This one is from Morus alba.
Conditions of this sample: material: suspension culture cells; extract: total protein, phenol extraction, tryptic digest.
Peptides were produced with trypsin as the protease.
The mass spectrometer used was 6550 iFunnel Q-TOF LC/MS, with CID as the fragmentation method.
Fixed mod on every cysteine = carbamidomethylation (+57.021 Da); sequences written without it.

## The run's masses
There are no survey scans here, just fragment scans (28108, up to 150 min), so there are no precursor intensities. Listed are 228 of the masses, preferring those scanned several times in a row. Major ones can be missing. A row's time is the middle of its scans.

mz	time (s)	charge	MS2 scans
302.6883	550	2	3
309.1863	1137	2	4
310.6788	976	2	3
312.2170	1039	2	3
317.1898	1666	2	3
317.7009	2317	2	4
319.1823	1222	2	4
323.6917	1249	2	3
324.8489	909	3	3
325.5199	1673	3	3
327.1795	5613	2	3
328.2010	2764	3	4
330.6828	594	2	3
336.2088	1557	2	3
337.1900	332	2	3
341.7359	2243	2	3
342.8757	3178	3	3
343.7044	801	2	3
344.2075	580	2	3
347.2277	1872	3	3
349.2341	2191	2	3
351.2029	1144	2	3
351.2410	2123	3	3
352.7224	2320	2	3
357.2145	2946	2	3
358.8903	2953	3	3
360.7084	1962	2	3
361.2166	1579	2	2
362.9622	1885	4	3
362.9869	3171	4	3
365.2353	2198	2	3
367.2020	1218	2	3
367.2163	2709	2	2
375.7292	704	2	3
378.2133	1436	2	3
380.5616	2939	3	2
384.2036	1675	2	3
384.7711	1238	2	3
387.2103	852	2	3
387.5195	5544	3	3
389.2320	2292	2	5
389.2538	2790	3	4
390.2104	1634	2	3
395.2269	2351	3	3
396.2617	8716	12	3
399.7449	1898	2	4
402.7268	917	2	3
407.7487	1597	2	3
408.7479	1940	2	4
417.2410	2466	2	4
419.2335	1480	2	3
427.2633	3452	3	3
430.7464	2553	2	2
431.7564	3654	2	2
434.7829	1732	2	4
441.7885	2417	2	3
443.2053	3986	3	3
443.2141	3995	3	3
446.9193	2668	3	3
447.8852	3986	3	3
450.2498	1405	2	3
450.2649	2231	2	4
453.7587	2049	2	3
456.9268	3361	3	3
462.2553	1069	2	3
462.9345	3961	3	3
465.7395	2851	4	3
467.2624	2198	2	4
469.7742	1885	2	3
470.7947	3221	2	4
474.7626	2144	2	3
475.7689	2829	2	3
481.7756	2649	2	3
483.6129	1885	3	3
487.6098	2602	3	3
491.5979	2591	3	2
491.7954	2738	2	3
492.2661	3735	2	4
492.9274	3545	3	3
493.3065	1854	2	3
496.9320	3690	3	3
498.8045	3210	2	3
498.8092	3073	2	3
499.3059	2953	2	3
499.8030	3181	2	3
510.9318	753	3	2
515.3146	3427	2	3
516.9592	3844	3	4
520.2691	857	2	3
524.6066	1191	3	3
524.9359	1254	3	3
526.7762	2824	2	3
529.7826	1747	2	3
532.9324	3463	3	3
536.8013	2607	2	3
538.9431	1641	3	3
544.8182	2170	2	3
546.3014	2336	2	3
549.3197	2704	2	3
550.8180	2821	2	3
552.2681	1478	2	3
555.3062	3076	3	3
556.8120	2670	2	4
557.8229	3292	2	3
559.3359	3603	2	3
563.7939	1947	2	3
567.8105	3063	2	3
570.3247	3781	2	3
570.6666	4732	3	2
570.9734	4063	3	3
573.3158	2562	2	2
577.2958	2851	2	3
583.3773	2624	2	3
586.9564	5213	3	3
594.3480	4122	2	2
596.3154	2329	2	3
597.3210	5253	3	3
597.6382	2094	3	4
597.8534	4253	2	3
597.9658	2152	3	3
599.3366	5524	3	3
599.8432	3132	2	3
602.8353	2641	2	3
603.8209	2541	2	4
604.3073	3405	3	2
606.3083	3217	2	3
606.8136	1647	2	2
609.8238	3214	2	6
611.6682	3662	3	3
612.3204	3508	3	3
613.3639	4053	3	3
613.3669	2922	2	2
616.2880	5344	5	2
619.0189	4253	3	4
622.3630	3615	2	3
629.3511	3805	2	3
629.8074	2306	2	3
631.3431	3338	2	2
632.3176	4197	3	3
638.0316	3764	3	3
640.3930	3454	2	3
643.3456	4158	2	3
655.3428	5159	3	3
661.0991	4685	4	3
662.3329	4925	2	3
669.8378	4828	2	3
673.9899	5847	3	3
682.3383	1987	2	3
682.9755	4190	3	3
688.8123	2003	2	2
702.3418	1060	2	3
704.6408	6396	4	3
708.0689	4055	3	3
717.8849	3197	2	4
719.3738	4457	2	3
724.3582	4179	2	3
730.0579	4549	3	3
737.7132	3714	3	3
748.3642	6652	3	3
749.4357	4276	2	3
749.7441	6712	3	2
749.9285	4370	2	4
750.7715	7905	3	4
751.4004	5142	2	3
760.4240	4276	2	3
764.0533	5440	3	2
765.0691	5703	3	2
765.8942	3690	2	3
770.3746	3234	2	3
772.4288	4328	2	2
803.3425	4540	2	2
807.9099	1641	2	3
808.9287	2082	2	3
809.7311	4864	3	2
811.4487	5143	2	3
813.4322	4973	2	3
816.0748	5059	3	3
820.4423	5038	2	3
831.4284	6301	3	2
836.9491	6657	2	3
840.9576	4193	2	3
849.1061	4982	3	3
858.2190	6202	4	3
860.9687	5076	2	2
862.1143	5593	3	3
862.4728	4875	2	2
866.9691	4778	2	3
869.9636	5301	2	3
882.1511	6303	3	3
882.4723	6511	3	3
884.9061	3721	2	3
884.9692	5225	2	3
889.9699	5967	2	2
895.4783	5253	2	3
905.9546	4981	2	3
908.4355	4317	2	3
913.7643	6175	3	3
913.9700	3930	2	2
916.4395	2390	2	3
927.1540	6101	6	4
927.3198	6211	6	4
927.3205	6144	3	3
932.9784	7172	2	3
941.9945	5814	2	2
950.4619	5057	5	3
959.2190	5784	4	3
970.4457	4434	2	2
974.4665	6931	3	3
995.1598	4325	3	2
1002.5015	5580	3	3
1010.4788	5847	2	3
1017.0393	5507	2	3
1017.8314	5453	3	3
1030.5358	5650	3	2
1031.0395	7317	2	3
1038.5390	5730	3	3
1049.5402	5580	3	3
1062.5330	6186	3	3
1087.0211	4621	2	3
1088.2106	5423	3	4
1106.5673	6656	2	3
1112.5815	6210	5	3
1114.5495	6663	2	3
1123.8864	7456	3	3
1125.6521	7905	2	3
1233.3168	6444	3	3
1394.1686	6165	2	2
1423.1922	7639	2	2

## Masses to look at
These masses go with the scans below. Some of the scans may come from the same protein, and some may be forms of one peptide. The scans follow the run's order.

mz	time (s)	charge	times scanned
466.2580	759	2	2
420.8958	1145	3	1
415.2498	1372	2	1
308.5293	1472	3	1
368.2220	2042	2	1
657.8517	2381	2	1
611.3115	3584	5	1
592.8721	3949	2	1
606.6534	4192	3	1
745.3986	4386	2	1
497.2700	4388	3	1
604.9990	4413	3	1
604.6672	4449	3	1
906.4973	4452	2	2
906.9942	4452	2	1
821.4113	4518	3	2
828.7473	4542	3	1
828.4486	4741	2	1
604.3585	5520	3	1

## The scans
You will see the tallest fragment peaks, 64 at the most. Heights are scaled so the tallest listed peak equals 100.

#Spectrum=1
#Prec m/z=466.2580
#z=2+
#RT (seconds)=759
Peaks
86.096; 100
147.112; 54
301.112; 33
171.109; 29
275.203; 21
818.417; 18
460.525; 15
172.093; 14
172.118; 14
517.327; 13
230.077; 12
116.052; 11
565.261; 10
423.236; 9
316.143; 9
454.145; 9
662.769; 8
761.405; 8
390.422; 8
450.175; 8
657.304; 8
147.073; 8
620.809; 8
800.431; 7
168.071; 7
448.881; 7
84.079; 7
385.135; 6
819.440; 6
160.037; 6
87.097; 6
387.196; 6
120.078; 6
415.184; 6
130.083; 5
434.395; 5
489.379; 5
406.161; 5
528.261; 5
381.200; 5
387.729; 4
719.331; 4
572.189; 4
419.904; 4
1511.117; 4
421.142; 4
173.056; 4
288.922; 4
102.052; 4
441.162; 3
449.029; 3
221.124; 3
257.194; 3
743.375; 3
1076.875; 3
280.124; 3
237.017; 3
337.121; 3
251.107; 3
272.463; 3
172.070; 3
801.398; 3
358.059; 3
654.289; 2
Identified fragments:
ion	m/z
imm(L/I)	86.096
y1	147.112
b2	171.109
y2	275.203
y7	818.417
y4	517.327
y6	761.405
b6	657.304
imm(K-NH3)	84.079
b4	415.184
y1-NH3	130.083
b5	528.261
y6++	381.200
y2-H2O	257.194
y6-H2O	743.375
y7-NH3	801.398
Rank 1: LGEDIEKK
Confidence: high, 98%
Could also be: none
Source protein: 3-oxoacyl-[acyl-carrier-protein] reductase (L484_006908, W9RYU2, Morus notabilis)

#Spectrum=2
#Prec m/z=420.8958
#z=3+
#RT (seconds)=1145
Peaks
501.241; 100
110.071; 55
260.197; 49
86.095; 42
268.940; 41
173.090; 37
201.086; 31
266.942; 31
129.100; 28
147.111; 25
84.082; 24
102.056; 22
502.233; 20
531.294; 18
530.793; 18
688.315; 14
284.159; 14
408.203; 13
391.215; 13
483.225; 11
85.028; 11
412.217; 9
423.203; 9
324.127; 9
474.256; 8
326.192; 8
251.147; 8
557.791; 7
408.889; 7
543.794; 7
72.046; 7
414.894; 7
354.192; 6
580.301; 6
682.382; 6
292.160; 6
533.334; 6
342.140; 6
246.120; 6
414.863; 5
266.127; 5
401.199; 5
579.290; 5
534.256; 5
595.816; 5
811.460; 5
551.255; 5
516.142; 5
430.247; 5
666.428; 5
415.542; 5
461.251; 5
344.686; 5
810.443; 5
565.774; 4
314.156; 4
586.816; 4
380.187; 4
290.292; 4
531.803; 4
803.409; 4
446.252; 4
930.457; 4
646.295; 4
Identified fragments:
ion	m/z
b9++	501.241
imm(H)	110.071
y2	260.197
imm(L/I)	86.095
a2	173.090
b2	201.086
y1-H2O	129.100
y1	147.111
imm(K-NH3)	84.082
imm(E)	102.056
y9++ M+1	531.294
y9++	530.793
b7++	408.203
internal-HAD	324.127
y8++	474.256
internal-LH	251.147
b10++	557.791
parent-H2O+++	414.894
y6	682.382
y5++	292.160
b5	579.290
y7	810.443
y10-NH3++	586.816
y4	446.252
y8-NH3	930.457
Rank 1: AELHQVHADIK
Confidence: high, 99%
Could also be: none
Source protein: Protein FLX-like 1 (L484_017501, W9R1J6, Morus notabilis)

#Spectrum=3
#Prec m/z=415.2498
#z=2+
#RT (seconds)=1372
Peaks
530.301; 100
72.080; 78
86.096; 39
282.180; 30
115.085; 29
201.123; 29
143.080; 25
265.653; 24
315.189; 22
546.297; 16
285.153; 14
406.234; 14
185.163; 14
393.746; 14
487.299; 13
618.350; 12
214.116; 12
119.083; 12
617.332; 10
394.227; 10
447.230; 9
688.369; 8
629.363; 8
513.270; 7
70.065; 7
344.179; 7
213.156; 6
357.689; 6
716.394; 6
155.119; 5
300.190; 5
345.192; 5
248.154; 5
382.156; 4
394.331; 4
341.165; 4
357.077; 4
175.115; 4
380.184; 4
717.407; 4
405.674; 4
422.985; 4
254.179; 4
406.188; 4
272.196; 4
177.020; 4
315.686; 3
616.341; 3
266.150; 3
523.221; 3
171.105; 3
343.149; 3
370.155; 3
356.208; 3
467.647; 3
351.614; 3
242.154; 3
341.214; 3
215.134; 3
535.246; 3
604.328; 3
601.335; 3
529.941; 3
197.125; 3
Identified fragments:
ion	m/z
y4	530.301
imm(V)	72.080
imm(L/I)	86.096
b3-H2O	282.180
b2	201.123
y4++	265.653
y5++	315.189
parent-H2O++	406.234
y5	629.363
y4-NH3	513.270
imm(P)	70.065
y6	716.394
b3	300.190
y1	175.115
a3	272.196
Rank 1: LSVPK[Carbamyl]SR
Confidence: medium, 75%
Could also be: something unlisted, very low, 25%
Source protein: Macrophage migration inhibitory factor-like protein (L484_009492, W9RBD8, Morus notabilis), if the peptide is right

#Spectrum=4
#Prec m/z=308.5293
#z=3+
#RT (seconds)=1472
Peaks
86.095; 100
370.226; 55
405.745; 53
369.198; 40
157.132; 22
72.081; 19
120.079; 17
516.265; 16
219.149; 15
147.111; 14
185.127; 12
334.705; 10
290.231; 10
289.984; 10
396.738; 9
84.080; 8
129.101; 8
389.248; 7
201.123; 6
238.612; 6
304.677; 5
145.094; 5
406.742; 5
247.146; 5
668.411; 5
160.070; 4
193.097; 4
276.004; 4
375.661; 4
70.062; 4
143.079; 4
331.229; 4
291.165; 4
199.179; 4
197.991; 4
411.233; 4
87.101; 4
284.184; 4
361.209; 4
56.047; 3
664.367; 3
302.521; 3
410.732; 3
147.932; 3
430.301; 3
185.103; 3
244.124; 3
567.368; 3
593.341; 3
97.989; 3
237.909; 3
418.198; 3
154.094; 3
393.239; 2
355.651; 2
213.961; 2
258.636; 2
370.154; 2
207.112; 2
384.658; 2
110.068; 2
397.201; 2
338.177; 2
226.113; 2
Identified fragments:
ion	m/z
imm(L/I)	86.095
y7++	370.226
y8++	405.745
a2	157.132
imm(V)	72.081
y1	147.111
b2	185.127
y6++	334.705
y8-H2O++	396.738
imm(K-NH3)	84.080
y1-H2O	129.101
y6	668.411
y3	331.229
y5++	284.184
b7	664.367
parent-H2O+++	302.521
y4	430.301
y5	567.368
b6	593.341
Rank 1: LAATHVALK
Confidence: high, 99%
Could also be: none
Source protein: Protein FLX-like 1 (L484_017501, W9R1J6, Morus notabilis)

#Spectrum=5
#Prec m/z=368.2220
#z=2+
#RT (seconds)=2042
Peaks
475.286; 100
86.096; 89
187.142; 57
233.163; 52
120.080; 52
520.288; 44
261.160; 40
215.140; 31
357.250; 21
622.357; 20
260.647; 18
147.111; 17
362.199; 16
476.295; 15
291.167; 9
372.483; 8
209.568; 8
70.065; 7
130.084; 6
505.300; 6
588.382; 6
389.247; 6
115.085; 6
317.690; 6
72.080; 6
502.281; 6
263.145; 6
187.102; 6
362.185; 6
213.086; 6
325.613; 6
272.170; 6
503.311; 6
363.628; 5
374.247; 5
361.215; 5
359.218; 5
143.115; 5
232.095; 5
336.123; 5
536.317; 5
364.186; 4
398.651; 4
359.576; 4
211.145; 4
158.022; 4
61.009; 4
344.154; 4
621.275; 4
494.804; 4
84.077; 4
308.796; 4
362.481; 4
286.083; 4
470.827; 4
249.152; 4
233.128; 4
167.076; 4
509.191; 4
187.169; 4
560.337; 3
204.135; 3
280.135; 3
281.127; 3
Identified fragments:
ion	m/z
y5	475.286
imm(L/I)	86.096
a2	233.163
imm(F)	120.080
b2	261.160
y6	622.357
y1	147.111
y4	362.199
y3	291.167
b3	374.247
parent-H2O++	359.218
y2	204.135
Rank 1: LFLASGK
Confidence: high, 99%
Could also be: none
Source protein: 3-isopropylmalate dehydratase (L484_011268, W9RYX0, Morus notabilis)

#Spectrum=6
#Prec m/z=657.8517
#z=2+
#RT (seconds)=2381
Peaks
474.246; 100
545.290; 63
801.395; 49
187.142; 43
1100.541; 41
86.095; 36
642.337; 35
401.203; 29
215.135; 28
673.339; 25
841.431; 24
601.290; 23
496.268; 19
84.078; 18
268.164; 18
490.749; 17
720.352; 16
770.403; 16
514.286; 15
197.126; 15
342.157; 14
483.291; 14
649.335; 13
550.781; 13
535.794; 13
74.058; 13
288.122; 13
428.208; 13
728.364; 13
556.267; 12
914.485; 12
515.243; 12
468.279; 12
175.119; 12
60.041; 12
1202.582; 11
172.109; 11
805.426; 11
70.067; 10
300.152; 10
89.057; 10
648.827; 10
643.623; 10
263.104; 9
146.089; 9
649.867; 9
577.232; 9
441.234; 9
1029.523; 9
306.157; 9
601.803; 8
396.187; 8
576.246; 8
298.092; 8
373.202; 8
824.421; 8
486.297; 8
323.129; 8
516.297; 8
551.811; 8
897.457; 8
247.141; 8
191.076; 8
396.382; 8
Identified fragments:
ion	m/z
y4	474.246
y5	545.290
y7	801.395
a2	187.142
y10	1100.541
imm(L/I)	86.095
b6	642.337
b4	401.203
b2	215.135
y6	673.339
b8	841.431
b5-H2O	496.268
b3-H2O	268.164
b7	770.403
b5	514.286
b2-H2O	197.126
parent-NH3++	649.335
y10++	550.781
imm(T)	74.058
y8	914.485
y1	175.119
imm(P)	70.067
internal-ADL	300.152
parent-H2O++	648.827
y9	1029.523
y2	306.157
b8-NH3	824.421
y8-NH3	897.457
Rank 1: ITADLQQAPAMR
Confidence: fairly high, 90%
Could also be: none
Source protein: Protein FLX-like 1 (L484_017501, W9R1J6, Morus notabilis)

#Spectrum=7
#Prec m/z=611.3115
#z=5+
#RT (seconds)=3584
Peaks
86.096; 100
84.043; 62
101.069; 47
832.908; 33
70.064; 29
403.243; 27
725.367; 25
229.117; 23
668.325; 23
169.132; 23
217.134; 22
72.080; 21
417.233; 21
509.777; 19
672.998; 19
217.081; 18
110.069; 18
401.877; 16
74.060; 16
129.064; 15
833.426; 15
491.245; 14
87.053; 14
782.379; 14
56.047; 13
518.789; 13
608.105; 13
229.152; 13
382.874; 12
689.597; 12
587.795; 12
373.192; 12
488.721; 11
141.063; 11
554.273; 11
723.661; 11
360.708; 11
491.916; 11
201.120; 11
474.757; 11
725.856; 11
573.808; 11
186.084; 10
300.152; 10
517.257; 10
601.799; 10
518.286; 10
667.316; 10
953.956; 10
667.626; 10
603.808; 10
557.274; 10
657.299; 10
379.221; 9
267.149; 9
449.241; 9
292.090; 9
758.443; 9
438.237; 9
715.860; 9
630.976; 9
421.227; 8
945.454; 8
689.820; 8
Identified fragments:
ion	m/z
imm(L/I)	86.096
imm(E-H2O)	84.043
imm(Q)	101.069
y14++	832.908
imm(P)	70.064
y11++	668.325
a2	217.134
b7++	417.233
b10++	509.777
imm(H)	110.069
y1++	74.060
y13++	782.379
y9++	554.273
b11++	573.808
y10-H2O++	601.799
y17++	953.956
y2-NH3	267.149
y12-H2O++	715.860
y3	421.227
y17-NH3++	945.454
Rank 1: IMIHQPLGGAQGGQTDIDIQANEMLHHK
Confidence: fairly high, 90%
Could also be: none
Source protein: ATP-dependent Clp protease proteolytic subunit (L484_009738, W9QCW7, Morus notabilis)

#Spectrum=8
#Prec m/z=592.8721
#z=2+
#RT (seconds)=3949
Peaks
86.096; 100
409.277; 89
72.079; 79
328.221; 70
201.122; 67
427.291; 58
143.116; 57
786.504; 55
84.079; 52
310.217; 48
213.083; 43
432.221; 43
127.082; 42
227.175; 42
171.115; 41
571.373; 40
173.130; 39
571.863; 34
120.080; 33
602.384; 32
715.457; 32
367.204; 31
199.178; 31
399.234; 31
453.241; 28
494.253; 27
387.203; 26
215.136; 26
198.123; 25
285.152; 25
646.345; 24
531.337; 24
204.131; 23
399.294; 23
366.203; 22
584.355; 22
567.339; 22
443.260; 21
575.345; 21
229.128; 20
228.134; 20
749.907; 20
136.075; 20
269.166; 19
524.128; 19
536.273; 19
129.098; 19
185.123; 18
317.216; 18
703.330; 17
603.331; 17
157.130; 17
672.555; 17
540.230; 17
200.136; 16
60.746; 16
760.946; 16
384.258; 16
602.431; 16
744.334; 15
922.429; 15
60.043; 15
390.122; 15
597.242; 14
Identified fragments:
ion	m/z
imm(L/I)	86.096
internal-LTL	328.221
a2	143.116
y8	786.504
imm(K-NH3)	84.079
b2	171.115
y6	602.384
y7	715.457
b4	399.234
b5-NH3	453.241
y2	204.131
parent-NH3++	584.355
b3	228.134
y3	317.216
a3	200.136
Rank 1: GIGK[Carbamyl]AIALTLGK
Confidence: fairly high, 90%
Could also be: none
Source protein: 3-oxoacyl-[acyl-carrier-protein] reductase (L484_006908, W9RYU2, Morus notabilis)

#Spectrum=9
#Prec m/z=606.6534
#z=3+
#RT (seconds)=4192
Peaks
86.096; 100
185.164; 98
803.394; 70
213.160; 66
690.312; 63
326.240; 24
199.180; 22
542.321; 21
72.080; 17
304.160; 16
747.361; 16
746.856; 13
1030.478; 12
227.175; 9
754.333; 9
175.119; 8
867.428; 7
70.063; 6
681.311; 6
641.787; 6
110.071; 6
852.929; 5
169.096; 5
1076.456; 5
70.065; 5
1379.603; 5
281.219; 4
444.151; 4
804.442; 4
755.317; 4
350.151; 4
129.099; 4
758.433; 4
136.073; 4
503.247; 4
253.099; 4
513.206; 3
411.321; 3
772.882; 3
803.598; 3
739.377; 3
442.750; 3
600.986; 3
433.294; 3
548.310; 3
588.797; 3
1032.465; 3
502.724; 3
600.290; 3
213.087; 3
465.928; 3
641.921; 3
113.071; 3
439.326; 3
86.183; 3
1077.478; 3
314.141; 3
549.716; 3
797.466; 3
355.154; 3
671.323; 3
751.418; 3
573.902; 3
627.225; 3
Identified fragments:
ion	m/z
imm(L/I)	86.096
a2	185.164
y13++	803.394
b2	213.160
y11++	690.312
b3	326.240
internal-II-CO	199.180
imm(V)	72.080
y2	304.160
y12++ M+1	747.361
y12++	746.856
y8	1030.478
internal-II	227.175
y6	754.333
y1	175.119
y7	867.428
y11-H2O++	681.311
y10++	641.787
imm(H)	110.071
y14++	852.929
imm(P)	70.065
y11	1379.603
imm(Y)	136.073
internal-PDHY	513.206
internal-PD	213.087
b4	439.326
Rank 1: IVIIPDHYIFTSDER
Confidence: high, 99%
Could also be: none
Source protein: 3-isopropylmalate dehydratase (L484_011268, W9RYX0, Morus notabilis)

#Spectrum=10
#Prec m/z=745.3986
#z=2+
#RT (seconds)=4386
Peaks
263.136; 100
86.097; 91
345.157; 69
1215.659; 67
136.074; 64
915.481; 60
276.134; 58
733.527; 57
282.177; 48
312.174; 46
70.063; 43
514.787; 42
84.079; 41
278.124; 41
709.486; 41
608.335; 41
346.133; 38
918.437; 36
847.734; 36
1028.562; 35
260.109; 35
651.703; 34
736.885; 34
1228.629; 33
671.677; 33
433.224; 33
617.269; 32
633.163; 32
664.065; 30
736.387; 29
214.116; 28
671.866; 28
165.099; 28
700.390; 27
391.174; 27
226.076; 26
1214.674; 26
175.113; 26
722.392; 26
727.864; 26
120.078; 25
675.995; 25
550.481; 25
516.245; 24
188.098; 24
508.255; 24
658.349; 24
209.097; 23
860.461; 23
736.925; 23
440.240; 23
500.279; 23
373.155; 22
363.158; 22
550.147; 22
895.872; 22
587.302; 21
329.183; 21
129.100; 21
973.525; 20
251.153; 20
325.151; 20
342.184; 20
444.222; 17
Identified fragments:
ion	m/z
imm(L/I)	86.097
b3-H2O	345.157
y7	915.481
b2	276.134
y2	312.174
y8++	514.787
b3-NH3	346.133
y8	1028.562
parent-NH3++	736.885
parent-H2O++	736.387
y11++	671.866
y5	700.390
y10	1214.674
b11++	658.349
y3	440.240
y4	587.302
internal-ISQ	329.183
b4-H2O	444.222
Rank 1: FQSVISQLFQHR
Confidence: high, 99%
Could also be: none
Source protein: ATP-dependent Clp protease proteolytic subunit (L484_009738, W9QCW7, Morus notabilis)

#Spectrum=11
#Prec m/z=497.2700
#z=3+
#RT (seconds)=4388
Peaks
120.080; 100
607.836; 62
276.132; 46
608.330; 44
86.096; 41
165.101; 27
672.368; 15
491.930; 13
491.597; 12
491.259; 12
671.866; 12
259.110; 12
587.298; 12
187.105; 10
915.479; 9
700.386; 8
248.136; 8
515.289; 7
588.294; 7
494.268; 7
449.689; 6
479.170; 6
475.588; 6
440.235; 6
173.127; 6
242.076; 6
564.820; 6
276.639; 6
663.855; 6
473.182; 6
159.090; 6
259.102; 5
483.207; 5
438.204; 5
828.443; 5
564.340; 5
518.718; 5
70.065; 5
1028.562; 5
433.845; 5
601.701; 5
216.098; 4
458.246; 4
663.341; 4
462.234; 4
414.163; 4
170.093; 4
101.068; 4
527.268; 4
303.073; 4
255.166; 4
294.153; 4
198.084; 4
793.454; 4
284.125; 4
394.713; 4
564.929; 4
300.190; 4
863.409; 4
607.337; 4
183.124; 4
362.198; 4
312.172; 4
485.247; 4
The same neutral mass as scan 10, in a different charge state and at about the same time. Recurring here: that scan's b2, y2, y3, y4, y5, y7, y8 and y11++.
Identified fragments:
ion	m/z
imm(F)	120.080
y10++	607.836
b2	276.132
imm(L/I)	86.096
y11++ M+1	672.368
parent-NH3+++ M+1	491.930
parent-NH3+++	491.597
parent-H2O+++	491.259
y11++	671.866
b2-NH3	259.110
y4	587.298
internal-SV	187.105
y7	915.479
y5	700.386
a2	248.136
y3	440.235
y6	828.443
y8	1028.562
internal-QS	216.098
y7++	458.246
y11-NH3++	663.341
b4	462.234
y4++	294.153
internal-QS-H2O	198.084
internal-SVI	300.190
y2	312.172
Rank 1: FQSVISQLFQHR
Confidence: high, 99%
Could also be: none
Source protein: ATP-dependent Clp protease proteolytic subunit (L484_009738, W9QCW7, Morus notabilis)

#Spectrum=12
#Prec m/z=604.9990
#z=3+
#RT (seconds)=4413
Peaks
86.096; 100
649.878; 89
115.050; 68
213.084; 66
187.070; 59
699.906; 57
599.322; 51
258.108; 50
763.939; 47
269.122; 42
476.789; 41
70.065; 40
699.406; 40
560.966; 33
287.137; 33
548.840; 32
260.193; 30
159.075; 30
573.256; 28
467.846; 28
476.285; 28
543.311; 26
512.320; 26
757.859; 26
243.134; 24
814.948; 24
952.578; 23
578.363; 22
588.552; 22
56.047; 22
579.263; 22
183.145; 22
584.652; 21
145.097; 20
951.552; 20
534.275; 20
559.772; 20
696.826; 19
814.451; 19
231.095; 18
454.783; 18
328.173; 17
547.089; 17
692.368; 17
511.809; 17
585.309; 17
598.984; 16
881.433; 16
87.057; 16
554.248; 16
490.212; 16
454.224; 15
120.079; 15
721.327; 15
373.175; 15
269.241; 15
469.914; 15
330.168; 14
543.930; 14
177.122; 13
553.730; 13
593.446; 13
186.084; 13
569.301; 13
Identified fragments:
ion	m/z
imm(L/I)	86.096
y12++	649.878
b1	115.050
y13++ M+1	699.906
parent-NH3+++	599.322
y14++	763.939
b3-H2O	269.122
imm(P)	70.065
y13++	699.406
b3	287.137
y10++	548.840
y15++ M+1	814.948
y15++	814.451
parent-H2O+++	598.984
internal-TEV	330.168
b2	186.084
Rank 1: [Carbamyl]-AATEVSDGPVLSLINKR
Confidence: very low, 25%
Could also be: something unlisted, medium, 75%
Source protein: Glycine-rich protein (L484_021067, W9R1K2, Morus notabilis), if the peptide is right

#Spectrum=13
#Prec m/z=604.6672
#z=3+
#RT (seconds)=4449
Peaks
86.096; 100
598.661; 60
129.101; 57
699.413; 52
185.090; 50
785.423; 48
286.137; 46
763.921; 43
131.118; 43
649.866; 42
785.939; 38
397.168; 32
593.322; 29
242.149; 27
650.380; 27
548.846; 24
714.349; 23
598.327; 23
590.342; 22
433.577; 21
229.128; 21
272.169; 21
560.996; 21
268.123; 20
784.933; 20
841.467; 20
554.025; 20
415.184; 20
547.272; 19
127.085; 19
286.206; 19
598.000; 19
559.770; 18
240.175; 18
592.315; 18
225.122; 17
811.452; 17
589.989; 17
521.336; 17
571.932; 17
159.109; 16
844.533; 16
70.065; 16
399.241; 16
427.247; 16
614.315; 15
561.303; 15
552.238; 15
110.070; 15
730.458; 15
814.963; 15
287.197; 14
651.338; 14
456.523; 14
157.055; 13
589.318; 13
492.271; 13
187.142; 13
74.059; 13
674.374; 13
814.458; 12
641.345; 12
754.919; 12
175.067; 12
Identified fragments:
ion	m/z
imm(L/I)	86.096
parent-H2O+++	598.661
y13++	699.413
b2	185.090
b3	286.137
y14++	763.921
y12++	649.866
b4-H2O	397.168
y10++	548.846
y16-NH3++	841.467
b4	415.184
imm(P)	70.065
y6	730.458
y15++ M+1	814.963
imm(T)	74.059
y15++	814.458
y14-H2O++	754.919
Rank 1: [Acetyl]-AATEVSDGPVLSLINKR
Confidence: fairly high, 90%
Could also be: none
Source protein: Glycine-rich protein (L484_021067, W9R1K2, Morus notabilis)

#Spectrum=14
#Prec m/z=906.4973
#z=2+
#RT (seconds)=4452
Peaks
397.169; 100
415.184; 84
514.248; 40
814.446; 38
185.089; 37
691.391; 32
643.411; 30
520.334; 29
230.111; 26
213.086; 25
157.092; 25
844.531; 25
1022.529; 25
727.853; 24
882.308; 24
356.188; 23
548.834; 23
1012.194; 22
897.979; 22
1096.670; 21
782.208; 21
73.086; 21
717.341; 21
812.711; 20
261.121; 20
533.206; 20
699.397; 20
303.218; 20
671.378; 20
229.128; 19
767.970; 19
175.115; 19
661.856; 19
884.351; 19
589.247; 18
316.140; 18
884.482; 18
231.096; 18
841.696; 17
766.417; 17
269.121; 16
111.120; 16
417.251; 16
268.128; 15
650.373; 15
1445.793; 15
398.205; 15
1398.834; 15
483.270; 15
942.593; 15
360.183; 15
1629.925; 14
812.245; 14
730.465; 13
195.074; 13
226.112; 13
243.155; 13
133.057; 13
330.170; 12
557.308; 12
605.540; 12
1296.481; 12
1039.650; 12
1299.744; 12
The same neutral mass as scan 13, in a different charge state and at about the same time. The peaks in common include scan 13's b2, b4, y6, y10++, y13++ and y15++.
Identified fragments:
ion	m/z
b4-H2O	397.169
b4	415.184
b5	514.248
y15++	814.446
b2	185.089
y5	643.411
y9++	520.334
y10++	548.834
parent-NH3++	897.979
y10	1096.670
y13++	699.397
y2	303.218
y1	175.115
y3	417.251
b3-H2O	268.128
y8	942.593
y6	730.465
y9	1039.650
Rank 1: [Acetyl]-AATEVSDGPVLSLINKR
Confidence: high, 99%
Could also be: none
Source protein: Glycine-rich protein (L484_021067, W9R1K2, Morus notabilis)

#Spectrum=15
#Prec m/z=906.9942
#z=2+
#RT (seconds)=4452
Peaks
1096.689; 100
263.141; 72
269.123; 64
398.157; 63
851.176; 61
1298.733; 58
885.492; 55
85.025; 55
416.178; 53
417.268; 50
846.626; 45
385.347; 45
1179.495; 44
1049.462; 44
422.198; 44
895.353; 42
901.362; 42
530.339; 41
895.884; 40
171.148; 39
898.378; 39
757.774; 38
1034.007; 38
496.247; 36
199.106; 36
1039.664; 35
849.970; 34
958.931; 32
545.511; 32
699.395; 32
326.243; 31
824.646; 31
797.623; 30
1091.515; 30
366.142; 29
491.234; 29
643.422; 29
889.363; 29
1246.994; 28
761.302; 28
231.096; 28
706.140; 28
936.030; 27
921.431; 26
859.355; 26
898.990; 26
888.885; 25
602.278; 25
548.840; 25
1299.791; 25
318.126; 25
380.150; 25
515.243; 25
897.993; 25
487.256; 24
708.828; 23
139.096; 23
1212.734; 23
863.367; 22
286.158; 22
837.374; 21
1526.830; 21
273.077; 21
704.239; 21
Against scan 14, this peptide measures about 0.99 Da heavier. Shared peaks include that scan's y5, y9, y10 and y10++. Shifted by that mass: scan 14's b4 to 416.178, b5 to 515.243.
Identified fragments:
ion	m/z
y10	1096.689
b3-H2O	269.123
y12	1298.733
b4	416.178
y4	530.339
y9	1039.664
y16++	849.970
y5	643.422
b6	602.278
y10++	548.840
b5	515.243
parent-H2O++	897.993
y14	1526.830
Rank 1: [Carbamyl]-AATEVSDGPVLSLINKR
Confidence: fairly high, 90%
Could also be: none
Source protein: Glycine-rich protein (L484_021067, W9R1K2, Morus notabilis)

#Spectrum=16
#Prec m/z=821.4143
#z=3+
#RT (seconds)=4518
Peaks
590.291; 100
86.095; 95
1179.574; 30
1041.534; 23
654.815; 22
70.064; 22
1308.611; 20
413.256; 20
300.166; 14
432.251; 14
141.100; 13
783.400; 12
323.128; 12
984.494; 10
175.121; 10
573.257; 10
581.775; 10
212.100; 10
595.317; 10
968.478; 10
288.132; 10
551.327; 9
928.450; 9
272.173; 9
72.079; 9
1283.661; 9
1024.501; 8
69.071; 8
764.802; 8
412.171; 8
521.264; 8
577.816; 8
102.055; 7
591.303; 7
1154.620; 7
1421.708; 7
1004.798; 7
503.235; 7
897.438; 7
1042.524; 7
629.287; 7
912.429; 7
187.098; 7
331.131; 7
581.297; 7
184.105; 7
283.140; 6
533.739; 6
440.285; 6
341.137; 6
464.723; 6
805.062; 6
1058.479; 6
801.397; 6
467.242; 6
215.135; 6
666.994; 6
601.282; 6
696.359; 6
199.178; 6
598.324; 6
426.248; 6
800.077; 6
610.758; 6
Identified fragments:
ion	m/z
y11++	590.291
imm(L/I)	86.095
y11	1179.574
b9	1041.534
y12++	654.815
imm(P)	70.064
y12	1308.611
b3	413.256
b2	300.166
y4	432.251
y7	783.400
y1	175.121
y11-NH3++	581.775
y5	595.317
y9	968.478
b8	928.450
a2	272.173
b11	1283.661
b9-NH3	1024.501
imm(E)	102.055
b10	1154.620
y13	1421.708
y8	897.438
b5-NH3	581.297
internal-PNA	283.140
y6	696.359
b5	598.324
Rank 1: LWLANSDQLIEPNANSTYSGLR
Confidence: high, 99%
Could also be: none
Source protein: Glycine-rich protein (L484_021067, W9R1K2, Morus notabilis)

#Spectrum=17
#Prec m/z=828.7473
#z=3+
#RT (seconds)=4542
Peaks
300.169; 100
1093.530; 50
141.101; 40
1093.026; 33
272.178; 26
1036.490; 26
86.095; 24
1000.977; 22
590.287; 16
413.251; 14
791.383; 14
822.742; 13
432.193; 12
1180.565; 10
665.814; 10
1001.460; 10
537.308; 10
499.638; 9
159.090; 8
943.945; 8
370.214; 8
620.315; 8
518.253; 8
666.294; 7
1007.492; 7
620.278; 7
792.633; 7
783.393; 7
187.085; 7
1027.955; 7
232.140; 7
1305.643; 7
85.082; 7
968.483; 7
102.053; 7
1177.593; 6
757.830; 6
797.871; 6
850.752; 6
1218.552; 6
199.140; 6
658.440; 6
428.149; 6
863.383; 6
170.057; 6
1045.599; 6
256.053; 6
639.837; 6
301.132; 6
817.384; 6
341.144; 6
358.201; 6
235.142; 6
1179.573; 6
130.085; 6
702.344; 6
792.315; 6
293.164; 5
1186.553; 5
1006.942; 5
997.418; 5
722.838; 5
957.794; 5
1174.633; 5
Identified fragments:
ion	m/z
b2	300.169
y20++ M+1	1093.530
y20++	1093.026
a2	272.178
y19++	1036.490
imm(L/I)	86.095
y18++	1000.977
y11++	590.287
b3	413.251
parent-H2O+++	822.742
y12++	665.814
imm(W)	159.090
y17++	943.945
y7	783.393
y19-NH3++	1027.955
b11	1305.643
y9	968.483
y11	1179.573
Rank 1: LWLANSDQLIEPNANSTYSGLR and a sodium ion in place of a proton (+21.982 Da), position not fixed by the fragments
Confidence: low, 40%
Could also be: something unlisted, low, 60%
Source protein: Glycine-rich protein (L484_021067, W9R1K2, Morus notabilis), if the peptide is right

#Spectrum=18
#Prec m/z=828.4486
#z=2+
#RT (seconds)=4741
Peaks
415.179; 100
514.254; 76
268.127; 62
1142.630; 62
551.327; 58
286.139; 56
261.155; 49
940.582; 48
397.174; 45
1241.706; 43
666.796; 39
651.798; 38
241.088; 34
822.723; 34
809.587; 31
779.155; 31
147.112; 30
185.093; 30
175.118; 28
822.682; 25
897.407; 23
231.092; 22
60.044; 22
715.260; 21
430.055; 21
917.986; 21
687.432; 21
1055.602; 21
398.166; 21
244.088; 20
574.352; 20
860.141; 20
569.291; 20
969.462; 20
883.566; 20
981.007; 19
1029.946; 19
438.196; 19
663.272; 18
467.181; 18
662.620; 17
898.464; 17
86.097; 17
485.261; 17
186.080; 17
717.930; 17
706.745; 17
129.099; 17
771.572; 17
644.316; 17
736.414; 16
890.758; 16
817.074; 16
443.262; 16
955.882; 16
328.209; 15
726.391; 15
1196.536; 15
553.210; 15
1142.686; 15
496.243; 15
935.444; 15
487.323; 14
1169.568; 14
Against scan 13, this peptide measures about 156.10 Da lighter. Recurring here: scan 13's b2, b3 and b4. Shifted by that mass, divided by the ion's charge: scan 13's y6 to 574.352 (y5 here), y15++ to 736.414 (y14++ here).
Identified fragments:
ion	m/z
b4	415.179
b5	514.254
b3-H2O	268.127
y11	1142.630
b3	286.139
y2	261.155
y9	940.582
b4-H2O	397.174
y12	1241.706
y1	147.112
b2	185.093
imm(S)	60.044
y6	687.432
y10	1055.602
y5	574.352
b10	969.462
y8	883.566
imm(L/I)	86.097
y14++	736.414
b5-H2O	496.243
y4	487.323
b12	1169.568
Rank 1: [Acetyl]-AATEVSDGPVLSLINK
Confidence: high, 99%
Could also be: none
Source protein: Glycine-rich protein (L484_021067, W9R1K2, Morus notabilis)

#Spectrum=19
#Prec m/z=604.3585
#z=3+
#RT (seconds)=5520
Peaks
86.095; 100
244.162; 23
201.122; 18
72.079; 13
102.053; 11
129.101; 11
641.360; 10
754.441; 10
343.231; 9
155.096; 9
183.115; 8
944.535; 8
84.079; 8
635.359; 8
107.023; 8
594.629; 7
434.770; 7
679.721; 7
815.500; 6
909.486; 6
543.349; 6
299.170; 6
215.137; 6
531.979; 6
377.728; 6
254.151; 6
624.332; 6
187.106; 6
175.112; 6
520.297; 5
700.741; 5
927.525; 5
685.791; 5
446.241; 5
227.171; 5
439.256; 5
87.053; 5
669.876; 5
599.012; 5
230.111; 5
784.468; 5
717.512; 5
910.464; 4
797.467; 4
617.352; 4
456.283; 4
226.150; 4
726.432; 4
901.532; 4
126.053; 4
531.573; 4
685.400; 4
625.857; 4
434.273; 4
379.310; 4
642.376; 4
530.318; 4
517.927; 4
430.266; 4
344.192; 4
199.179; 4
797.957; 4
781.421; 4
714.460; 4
Identified fragments:
ion	m/z
imm(L/I)	86.095
y2	244.162
b2	201.122
imm(V)	72.079
y1-H2O	129.101
b7	641.360
b8	754.441
y3	343.231
b2-H2O	183.115
y8	944.535
y7	815.500
y5	543.349
internal-IAN	299.170
b3-H2O	254.151
b7-NH3	624.332
internal-SV	187.106
y8-NH3	927.525
y12-NH3++	669.876
internal-SAA	230.111
b15++	784.468
y15-NH3++	797.467
b5	456.283
y13-NH3++	726.432
b12-H2O++	625.857
y4	430.266
y6	714.460
Rank 1: LSAAIANILETK[Carbamyl]LSVPK
Confidence: fairly high, 90%
Could also be: none
Source protein: Macrophage migration inhibitory factor-like protein (L484_009492, W9RBD8, Morus notabilis)

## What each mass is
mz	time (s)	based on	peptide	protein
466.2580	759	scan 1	LGEDIEKK	3-oxoacyl-[acyl-carrier-protein] reductase (W9RYU2)
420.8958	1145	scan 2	AELHQVHADIK	Protein FLX-like 1 (W9R1J6)
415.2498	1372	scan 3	LSVPK[Carbamyl]SR (uncertain)	Macrophage migration inhibitory factor-like protein (W9RBD8), if the peptide is right
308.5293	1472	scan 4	LAATHVALK	Protein FLX-like 1 (W9R1J6)
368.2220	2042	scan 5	LFLASGK	3-isopropylmalate dehydratase (W9RYX0)
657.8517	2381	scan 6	ITADLQQAPAMR	Protein FLX-like 1 (W9R1J6)
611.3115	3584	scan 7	IMIHQPLGGAQGGQTDIDIQANEMLHHK	ATP-dependent Clp protease proteolytic subunit (W9QCW7)
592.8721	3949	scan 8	GIGK[Carbamyl]AIALTLGK	3-oxoacyl-[acyl-carrier-protein] reductase (W9RYU2)
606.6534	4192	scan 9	IVIIPDHYIFTSDER	3-isopropylmalate dehydratase (W9RYX0)
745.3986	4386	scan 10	FQSVISQLFQHR	ATP-dependent Clp protease proteolytic subunit (W9QCW7)
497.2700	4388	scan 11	FQSVISQLFQHR	ATP-dependent Clp protease proteolytic subunit (W9QCW7)
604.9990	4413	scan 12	[Carbamyl]-AATEVSDGPVLSLINKR (only a guess)	Glycine-rich protein (W9R1K2), if the peptide is right
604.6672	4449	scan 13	[Acetyl]-AATEVSDGPVLSLINKR	Glycine-rich protein (W9R1K2)
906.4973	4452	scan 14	[Acetyl]-AATEVSDGPVLSLINKR	Glycine-rich protein (W9R1K2)
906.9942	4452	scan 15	[Carbamyl]-AATEVSDGPVLSLINKR	Glycine-rich protein (W9R1K2)
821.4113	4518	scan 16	LWLANSDQLIEPNANSTYSGLR	Glycine-rich protein (W9R1K2)
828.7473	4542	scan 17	LWLANSDQLIEPNANSTYSGLR, carrying a sodium ion in place of a proton (+21.982 Da) at an undetermined site (only a guess)	Glycine-rich protein (W9R1K2), if the peptide is right
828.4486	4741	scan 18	[Acetyl]-AATEVSDGPVLSLINK	Glycine-rich protein (W9R1K2)
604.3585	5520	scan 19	LSAAIANILETK[Carbamyl]LSVPK	Macrophage migration inhibitory factor-like protein (W9RBD8)

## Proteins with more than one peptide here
- Scans 1 and 8: 2 peptides of 3-oxoacyl-[acyl-carrier-protein] reductase (L484_006908, W9RYU2, Morus notabilis). These scans cover residues 88-99 and 268-275 of its 320 residues.
- Scans 2, 4 and 6: 3 peptides of Protein FLX-like 1 (L484_017501, W9R1J6, Morus notabilis). These scans cover residues 76-84, 134-144 and 167-178 of its 304 residues.
- Scans 5 and 9: 2 peptides of 3-isopropylmalate dehydratase (L484_011268, W9RYX0, Morus notabilis). These scans cover residues 126-140 and 419-425 of its 546 residues.
- Scans 7, 10 and 11: 2 peptides of ATP-dependent Clp protease proteolytic subunit (L484_009738, W9QCW7, Morus notabilis). These scans cover residues 112-123 and 215-242 of its 313 residues.
- Scans 13, 14, 15, 16 and 18: 3 peptides of Glycine-rich protein (L484_021067, W9R1K2, Morus notabilis). These scans cover residues 2-18 and 204-225 of its 458 residues. Scans 12 and 17 may belong here too.